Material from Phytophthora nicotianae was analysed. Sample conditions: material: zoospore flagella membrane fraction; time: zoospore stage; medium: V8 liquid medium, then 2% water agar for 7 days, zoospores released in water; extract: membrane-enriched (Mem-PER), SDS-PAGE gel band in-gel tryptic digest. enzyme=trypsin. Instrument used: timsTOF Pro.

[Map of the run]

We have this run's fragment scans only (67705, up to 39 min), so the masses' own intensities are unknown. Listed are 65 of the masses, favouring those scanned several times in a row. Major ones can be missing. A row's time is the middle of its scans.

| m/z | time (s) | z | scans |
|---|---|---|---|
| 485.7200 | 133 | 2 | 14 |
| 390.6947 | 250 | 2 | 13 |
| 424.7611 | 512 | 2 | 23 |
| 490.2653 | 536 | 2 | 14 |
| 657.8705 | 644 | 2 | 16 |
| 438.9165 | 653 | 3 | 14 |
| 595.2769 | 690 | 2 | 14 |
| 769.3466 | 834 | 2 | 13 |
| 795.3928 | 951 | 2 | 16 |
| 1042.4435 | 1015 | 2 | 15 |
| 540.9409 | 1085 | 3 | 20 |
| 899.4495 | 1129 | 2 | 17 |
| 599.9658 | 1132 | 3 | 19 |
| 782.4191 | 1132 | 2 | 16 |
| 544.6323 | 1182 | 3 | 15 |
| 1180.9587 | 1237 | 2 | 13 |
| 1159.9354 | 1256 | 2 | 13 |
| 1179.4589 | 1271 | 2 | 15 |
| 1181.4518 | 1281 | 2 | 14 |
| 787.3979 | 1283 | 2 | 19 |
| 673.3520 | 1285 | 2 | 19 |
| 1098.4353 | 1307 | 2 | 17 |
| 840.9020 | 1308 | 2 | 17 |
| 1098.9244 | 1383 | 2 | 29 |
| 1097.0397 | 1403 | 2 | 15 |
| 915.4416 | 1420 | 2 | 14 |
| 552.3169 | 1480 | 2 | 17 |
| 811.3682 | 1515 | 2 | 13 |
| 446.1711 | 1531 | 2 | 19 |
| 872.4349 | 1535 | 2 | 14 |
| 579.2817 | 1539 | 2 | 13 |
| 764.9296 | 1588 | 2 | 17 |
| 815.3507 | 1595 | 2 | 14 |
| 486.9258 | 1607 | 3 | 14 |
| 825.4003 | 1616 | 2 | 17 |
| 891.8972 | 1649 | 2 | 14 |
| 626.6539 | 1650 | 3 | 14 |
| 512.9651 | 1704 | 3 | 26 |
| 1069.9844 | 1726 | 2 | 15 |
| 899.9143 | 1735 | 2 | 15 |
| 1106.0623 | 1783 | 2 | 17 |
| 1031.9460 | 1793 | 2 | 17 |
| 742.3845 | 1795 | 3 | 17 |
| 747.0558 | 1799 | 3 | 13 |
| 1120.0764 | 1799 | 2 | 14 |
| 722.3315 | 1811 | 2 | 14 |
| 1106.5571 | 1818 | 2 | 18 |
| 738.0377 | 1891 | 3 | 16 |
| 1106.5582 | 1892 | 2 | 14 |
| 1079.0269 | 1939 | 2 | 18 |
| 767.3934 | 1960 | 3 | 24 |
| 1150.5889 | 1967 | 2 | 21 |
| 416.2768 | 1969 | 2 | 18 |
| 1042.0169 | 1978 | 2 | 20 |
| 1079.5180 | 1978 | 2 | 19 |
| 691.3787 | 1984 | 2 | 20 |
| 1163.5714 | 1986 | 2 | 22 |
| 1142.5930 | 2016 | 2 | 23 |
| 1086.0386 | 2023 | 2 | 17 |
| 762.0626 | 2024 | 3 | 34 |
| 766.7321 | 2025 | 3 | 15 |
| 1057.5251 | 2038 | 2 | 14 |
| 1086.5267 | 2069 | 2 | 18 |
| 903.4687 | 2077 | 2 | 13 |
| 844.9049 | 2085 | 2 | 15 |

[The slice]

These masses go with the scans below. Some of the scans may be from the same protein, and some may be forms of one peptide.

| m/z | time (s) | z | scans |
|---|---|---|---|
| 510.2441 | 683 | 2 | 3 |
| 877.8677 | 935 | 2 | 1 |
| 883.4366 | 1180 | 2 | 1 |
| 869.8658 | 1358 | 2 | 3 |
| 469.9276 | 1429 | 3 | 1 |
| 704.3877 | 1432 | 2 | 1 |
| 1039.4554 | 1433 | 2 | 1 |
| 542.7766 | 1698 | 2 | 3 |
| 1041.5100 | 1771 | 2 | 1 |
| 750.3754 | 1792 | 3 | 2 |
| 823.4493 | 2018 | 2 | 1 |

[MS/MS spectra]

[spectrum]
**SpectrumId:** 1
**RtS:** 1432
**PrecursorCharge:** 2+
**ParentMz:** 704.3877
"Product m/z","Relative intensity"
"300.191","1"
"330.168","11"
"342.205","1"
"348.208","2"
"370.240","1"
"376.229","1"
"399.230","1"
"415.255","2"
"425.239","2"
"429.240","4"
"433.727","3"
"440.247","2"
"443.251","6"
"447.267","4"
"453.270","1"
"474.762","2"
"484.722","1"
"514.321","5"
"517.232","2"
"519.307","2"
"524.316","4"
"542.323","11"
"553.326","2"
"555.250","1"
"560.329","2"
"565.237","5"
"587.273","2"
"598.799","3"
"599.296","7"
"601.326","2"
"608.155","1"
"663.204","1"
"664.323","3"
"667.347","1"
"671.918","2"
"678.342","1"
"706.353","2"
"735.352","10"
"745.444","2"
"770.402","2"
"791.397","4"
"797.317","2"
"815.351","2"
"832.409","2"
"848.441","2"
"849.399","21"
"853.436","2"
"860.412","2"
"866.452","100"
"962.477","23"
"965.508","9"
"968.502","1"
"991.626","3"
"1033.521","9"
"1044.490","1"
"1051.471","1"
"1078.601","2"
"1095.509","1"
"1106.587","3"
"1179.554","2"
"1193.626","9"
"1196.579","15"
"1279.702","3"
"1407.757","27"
Peaks accounted for: y4 553.33; y7 866.45; y7++ 433.73; y8 965.51; y9 1078.60; y10 1193.63; b3 330.17; b4 443.25; b5 542.32; y7-H2O 848.44; b4-H2O 425.24; b5-H2O 524.32; a4 415.26; a5 514.32; p 1407.76; int(LDL) 342.21
Best candidate: TLDLVPTDIHQR
Assignment confidence: 90%
Alternatives: none close

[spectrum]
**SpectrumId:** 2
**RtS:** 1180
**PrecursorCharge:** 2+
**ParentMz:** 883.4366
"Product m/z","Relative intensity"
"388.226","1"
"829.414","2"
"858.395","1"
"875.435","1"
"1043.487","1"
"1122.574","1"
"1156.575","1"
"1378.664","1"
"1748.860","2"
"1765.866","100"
Peaks accounted for: y4 388.23; b13 1378.66; p 1765.87
Best candidate: DATSEGGYKDILQPGSK
Assignment confidence: 60%
Alternatives: none close

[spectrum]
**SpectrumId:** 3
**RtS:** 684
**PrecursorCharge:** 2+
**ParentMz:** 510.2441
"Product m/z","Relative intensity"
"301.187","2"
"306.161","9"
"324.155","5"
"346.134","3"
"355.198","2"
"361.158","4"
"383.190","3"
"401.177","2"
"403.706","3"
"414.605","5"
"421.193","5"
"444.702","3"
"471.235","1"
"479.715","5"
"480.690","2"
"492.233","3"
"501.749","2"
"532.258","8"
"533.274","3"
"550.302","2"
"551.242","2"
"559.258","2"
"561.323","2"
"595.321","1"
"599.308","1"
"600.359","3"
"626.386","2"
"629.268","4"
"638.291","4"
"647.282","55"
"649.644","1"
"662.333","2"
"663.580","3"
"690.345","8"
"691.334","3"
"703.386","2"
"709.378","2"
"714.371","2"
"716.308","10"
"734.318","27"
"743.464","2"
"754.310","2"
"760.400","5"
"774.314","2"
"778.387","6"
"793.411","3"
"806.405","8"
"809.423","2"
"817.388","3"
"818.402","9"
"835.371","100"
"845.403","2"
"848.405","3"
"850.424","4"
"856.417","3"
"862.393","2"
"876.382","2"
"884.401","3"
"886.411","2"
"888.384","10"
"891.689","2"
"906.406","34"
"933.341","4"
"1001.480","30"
Peaks accounted for: y2 306.16; y3 421.19; y5 647.28; y6 734.32; y7 835.37; y8 906.41; b6 599.31; y5-H2O 629.27; y6-H2O 716.31; y8-H2O 888.38; y8-H2O++ 444.70; b4-H2O 355.20
Best candidate: IATSPEDMR
Assignment confidence: 99%
Alternatives: none close

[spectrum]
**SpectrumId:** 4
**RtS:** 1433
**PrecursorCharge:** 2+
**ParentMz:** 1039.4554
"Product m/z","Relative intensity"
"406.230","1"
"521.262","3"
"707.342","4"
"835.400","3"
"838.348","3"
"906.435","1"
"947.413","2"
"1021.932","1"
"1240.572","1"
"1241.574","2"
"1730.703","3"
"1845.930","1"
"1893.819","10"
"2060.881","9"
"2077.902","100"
Peaks accounted for: y4 406.23; y5 521.26; y6 707.34; y7 835.40; y8 906.44; y11 1240.57; y15 1730.70; y16++ 947.41; b7 838.35; p 2077.90
Best candidate: AIYSC[Carbamidomethyl]NEGNYAQWDSATK
Assignment confidence: 90%
Alternatives: none close

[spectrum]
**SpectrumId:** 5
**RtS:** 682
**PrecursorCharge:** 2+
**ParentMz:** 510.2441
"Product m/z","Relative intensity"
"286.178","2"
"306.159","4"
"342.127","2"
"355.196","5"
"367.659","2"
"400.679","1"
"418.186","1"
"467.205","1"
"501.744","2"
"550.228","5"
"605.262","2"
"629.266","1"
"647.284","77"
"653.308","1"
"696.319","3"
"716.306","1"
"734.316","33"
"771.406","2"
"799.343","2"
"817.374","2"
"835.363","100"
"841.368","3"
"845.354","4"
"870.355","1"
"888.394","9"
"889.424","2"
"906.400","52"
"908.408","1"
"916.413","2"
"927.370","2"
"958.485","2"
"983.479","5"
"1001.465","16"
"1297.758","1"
The same precursor as scan 3 and at about the same time. Shared peaks include scan 3's y2, y5, y6, y7 and y8.
Peaks accounted for: y2 306.16; y4 550.23; y5 647.28; y6 734.32; y6++ 367.66; y7 835.36; y7++ 418.19; y8 906.40; b3 286.18; y5-H2O 629.27; y6-H2O 716.31; y8-H2O 888.39; b4-H2O 355.20; b7-H2O 696.32
Best candidate: IATSPEDMR
Assignment confidence: 99%
Alternatives: none close

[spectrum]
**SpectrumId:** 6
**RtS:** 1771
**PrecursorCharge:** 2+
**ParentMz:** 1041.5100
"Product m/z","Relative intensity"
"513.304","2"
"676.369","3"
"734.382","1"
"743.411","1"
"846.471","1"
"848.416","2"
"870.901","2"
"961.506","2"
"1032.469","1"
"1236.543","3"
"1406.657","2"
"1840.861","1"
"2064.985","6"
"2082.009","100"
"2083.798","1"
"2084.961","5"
Peaks accounted for: y7 734.38; y8 848.42; y12 1236.54; y14 1406.66; y18 1840.86; b6 513.30; b7 676.37; b9 846.47; b10 961.51; p 2082.01
Best candidate: AGLTGLYGLDGSENSTGDQVK
Assignment confidence: 90%
Alternatives: none close

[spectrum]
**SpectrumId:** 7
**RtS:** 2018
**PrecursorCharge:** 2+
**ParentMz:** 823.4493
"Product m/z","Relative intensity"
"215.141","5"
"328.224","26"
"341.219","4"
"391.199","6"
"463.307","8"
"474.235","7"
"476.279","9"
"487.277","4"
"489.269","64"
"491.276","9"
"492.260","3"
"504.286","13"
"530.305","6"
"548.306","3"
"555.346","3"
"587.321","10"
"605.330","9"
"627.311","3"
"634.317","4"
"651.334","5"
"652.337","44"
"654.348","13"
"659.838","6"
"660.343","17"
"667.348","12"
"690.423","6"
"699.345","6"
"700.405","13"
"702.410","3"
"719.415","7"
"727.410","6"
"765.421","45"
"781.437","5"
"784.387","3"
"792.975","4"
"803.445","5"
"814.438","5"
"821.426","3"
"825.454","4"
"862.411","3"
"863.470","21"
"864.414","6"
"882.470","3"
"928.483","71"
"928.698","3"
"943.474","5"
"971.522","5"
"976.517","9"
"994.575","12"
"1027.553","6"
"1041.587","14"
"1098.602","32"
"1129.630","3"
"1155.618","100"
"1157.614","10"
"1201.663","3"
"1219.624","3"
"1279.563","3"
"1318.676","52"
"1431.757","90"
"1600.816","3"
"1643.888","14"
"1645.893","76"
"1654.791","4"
Peaks accounted for: y5 489.27; y6 652.34; y7 765.42; y8 928.48; y9 1041.59; y10 1098.60; y11 1155.62; y12 1318.68; y12++ 659.84; y13 1431.76; b2 215.14; b3 328.22; b5 548.31; b6 605.33; b9 994.58; b10 1157.61; y6-H2O 634.32; y12-NH3++ 651.33; b5-H2O 530.31; b6-H2O 587.32; b7-H2O 700.41; b8-H2O 863.47; a10 1129.63; p-H2O++ 814.44; p 1645.89; int(LYGG) 391.20
Best candidate: TILYGGIYLYPGSTK
Assignment confidence: 99%
Alternatives: none close

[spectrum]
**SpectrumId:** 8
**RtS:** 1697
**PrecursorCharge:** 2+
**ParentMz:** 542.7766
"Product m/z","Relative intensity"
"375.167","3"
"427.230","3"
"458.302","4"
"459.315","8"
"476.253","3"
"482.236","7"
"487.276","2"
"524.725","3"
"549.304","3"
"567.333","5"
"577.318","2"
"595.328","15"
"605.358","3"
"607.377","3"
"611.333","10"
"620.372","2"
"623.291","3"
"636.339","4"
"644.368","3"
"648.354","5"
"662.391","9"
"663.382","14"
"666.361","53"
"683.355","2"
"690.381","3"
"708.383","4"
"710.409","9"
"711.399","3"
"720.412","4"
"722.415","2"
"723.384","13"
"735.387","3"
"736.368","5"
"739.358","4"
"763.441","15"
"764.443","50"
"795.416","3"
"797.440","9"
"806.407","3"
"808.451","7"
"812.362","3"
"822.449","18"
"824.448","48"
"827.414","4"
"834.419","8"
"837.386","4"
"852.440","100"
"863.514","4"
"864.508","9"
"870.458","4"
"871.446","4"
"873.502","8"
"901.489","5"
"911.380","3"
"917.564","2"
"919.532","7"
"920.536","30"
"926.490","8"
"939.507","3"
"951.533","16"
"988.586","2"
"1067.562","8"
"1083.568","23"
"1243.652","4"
Peaks accounted for: y5 611.33; y6 710.41; y7 797.44; y8 926.49
Best candidate: ASESVAAFFR
Assignment confidence: 55%
Alternatives: none close

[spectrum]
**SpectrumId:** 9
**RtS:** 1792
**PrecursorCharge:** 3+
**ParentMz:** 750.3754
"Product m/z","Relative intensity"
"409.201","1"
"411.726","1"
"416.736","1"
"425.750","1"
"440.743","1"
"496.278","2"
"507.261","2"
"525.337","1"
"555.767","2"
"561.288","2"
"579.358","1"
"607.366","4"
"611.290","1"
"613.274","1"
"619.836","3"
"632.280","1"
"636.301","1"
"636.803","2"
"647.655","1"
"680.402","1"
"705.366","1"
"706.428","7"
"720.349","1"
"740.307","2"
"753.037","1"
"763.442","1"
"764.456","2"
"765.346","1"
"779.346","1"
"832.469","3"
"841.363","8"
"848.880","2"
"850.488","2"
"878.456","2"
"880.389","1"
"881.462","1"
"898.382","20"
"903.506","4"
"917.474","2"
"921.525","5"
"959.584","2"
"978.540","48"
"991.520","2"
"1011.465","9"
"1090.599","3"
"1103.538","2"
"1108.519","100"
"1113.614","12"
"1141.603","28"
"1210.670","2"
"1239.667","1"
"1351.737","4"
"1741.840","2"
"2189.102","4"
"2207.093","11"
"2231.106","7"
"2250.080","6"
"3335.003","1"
Peaks accounted for: y6 740.31; y7 841.36; y8 898.38; y9 1011.47; y10 1108.52; y11++ 636.30; y17 1741.84; b6 607.37; b7 706.43; b8 763.44; b9 850.49; b9++ 425.75; b10 921.53; b11 978.54; b12 1141.60; b13++ 619.84; b14 1351.74; b9-H2O 832.47; b9-H2O++ 416.74; b10-H2O 903.51; a12 1113.61; y11++ 13C 636.80
Best candidate: GTVHIVVGSAGYPLGTEDFSDK
Assignment confidence: 99%
Alternatives: none close

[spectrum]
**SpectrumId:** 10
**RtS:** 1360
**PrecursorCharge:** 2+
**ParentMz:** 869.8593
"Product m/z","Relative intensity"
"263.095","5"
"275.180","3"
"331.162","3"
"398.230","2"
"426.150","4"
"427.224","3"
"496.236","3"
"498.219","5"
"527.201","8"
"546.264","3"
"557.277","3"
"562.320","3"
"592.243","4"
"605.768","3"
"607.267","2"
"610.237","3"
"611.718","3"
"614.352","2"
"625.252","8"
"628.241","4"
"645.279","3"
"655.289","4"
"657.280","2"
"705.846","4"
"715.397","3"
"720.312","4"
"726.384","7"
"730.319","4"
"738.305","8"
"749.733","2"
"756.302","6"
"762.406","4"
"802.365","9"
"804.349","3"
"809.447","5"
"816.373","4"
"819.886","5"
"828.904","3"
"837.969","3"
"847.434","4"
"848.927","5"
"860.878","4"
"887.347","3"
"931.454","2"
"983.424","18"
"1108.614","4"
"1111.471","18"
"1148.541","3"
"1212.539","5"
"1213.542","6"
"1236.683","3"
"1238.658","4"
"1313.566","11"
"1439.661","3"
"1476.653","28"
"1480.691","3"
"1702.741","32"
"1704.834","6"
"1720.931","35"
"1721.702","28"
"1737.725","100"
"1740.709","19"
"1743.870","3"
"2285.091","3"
Peaks accounted for: y5 625.25; y8 983.42; y9 1111.47; y10 1212.54; y11 1313.57; y11++ 657.28; y12 1476.65; y13++ 804.35; b3 426.15; b4 527.20; b5 628.24; b6 756.30; b7 887.35; y6-H2O 720.31; y12-NH3++ 730.32; b5-H2O 610.24; b6-H2O 738.31; int(TTQ) 331.16; y10 13C 1213.54
Best candidate: MMYTTQMNIESDM[Oxidation]K
Assignment confidence: 99%
Alternatives: none close

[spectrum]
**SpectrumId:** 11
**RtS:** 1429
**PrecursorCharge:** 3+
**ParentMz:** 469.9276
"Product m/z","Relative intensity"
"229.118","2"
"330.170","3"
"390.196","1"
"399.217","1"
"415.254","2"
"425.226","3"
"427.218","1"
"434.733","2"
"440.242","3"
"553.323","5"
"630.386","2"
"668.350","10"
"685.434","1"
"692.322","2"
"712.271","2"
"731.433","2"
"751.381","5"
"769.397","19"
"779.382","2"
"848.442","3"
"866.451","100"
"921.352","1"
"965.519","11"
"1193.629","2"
Same neutral mass as scan 1, in a different charge state and at about the same time. The peaks in common include scan 1's b3, y4, y7, y8 and y10.
Peaks accounted for: y3 440.24; y4 553.32; y5 668.35; y6 769.40; y7 866.45; y8 965.52; y10 1193.63; b3 330.17; y6-H2O 751.38; y7-H2O 848.44; int(LD) 229.12; int(PTDI) 427.22
Best candidate: TLDLVPTDIHQR
Assignment confidence: 99%
Alternatives: none close

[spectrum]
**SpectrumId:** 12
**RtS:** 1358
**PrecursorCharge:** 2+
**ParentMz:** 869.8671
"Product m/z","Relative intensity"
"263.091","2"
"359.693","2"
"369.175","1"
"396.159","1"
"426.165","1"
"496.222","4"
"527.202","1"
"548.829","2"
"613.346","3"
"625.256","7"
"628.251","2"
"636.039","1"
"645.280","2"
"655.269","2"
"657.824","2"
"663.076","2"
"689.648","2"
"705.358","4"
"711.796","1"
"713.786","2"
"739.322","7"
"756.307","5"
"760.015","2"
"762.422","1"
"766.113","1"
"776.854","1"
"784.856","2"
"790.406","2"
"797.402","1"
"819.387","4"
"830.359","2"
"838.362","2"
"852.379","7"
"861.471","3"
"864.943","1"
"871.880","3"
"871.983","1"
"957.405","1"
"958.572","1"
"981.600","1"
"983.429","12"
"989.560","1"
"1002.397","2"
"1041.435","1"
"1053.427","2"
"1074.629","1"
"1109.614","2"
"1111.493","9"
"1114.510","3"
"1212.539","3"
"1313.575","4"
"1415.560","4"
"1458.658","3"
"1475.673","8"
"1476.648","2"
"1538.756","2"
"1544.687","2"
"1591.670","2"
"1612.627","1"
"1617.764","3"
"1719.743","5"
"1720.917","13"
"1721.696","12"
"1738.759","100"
Same precursor as scan 10 and at about the same time. The peaks in common include scan 10's b5, b6, y5, y8, y9, y10, y11 and y12.
Peaks accounted for: y5 625.26; y7 852.38; y8 983.43; y9 1111.49; y10 1212.54; y11 1313.58; y12 1476.65; b2 263.09; b4 527.20; b5 628.25; b6 756.31; y12-H2O 1458.66
Best candidate: MMYTTQMNIESDM[Oxidation]K
Assignment confidence: 99%
Alternatives: none close

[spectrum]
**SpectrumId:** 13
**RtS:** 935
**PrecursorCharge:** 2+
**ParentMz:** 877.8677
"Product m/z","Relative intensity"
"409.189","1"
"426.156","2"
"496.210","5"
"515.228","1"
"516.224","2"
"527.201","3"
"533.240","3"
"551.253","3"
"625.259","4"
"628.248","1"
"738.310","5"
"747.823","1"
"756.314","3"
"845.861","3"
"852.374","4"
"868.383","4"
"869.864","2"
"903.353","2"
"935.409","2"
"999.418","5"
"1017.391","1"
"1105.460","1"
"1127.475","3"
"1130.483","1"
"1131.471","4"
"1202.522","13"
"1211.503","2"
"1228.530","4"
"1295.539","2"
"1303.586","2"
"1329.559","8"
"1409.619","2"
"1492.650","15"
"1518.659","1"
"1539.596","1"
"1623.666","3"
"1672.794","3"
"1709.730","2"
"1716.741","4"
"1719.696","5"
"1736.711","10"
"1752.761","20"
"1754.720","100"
Against scan 12, this peptide measures about 16.00 Da heavier. The peaks in common include scan 12's b4, b5, b6, y5 and y7. Moved by the same mass: that scan's y8 to 999.42, y9 to 1127.48, y10 to 1228.53, y11 to 1329.56, y12 to 1492.65.
Peaks accounted for: y4 496.21; y5 625.26; y7 852.37; y8 999.42; y9 1127.48; y10 1228.53; y11 1329.56; y12 1492.65; y13 1623.67; b3 426.16; b4 527.20; b5 628.25; b6 756.31; b7 903.35; b8 1017.39; b9 1130.48; y10-NH3 1211.50; y12-NH3++ 738.31; p-CH4SO++ 845.86; p 1754.72
Best candidate: MMYTTQM[Oxidation]NIESDM[Oxidation]K
Assignment confidence: 99%
Alternatives: none close

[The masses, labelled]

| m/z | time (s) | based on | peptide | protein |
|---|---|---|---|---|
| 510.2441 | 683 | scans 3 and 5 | IATSPEDMR | Purple acid phosphatase (W2GX87) |
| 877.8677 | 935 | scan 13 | MMYTTQM[Oxidation]NIESDM[Oxidation]K | Purple acid phosphatase (W2GX87) |
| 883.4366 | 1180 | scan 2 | DATSEGGYKDILQPGSK (uncertain) | Fructose-1,6-bisphosphatase, cytosolic (W2NE46), if the peptide is right |
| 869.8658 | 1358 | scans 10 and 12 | MMYTTQMNIESDM[Oxidation]K | Purple acid phosphatase (W2GX87) |
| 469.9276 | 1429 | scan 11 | TLDLVPTDIHQR | Fructose-1,6-bisphosphatase, cytosolic (W2NE46) |
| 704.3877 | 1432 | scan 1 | TLDLVPTDIHQR | Fructose-1,6-bisphosphatase, cytosolic (W2NE46) |
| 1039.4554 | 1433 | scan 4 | AIYSC[Carbamidomethyl]NEGNYAQWDSATK | Fructose-1,6-bisphosphatase, cytosolic (W2NE46) |
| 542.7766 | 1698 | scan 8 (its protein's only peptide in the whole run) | ASESVAAFFR (uncertain) | Uncharacterized protein (W2L406), if the peptide is right (rests on one peptide) |
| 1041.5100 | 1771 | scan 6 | AGLTGLYGLDGSENSTGDQVK | Fructose-1,6-bisphosphatase, cytosolic (W2NE46) |
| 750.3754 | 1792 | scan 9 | GTVHIVVGSAGYPLGTEDFSDK | Purple acid phosphatase (W2GX87) |
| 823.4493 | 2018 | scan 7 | TILYGGIYLYPGSTK | Fructose-1,6-bisphosphatase, cytosolic (W2NE46) |

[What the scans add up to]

- Scans 1, 4, 6, 7 and 11: 4 peptides of Fructose-1,6-bisphosphatase, cytosolic (AM587_10008767, W2NE46). These scans cover residues 50-70, 208-225, 253-267 and 300-311 of its 333 residues. Scan 2 may belong here too.
- Scans 3, 5, 9, 10, 12 and 13: 3 peptides of Purple acid phosphatase (L915_07998, W2GX87). These scans cover residues 471-484, 530-551 and 568-576 of its 598 residues.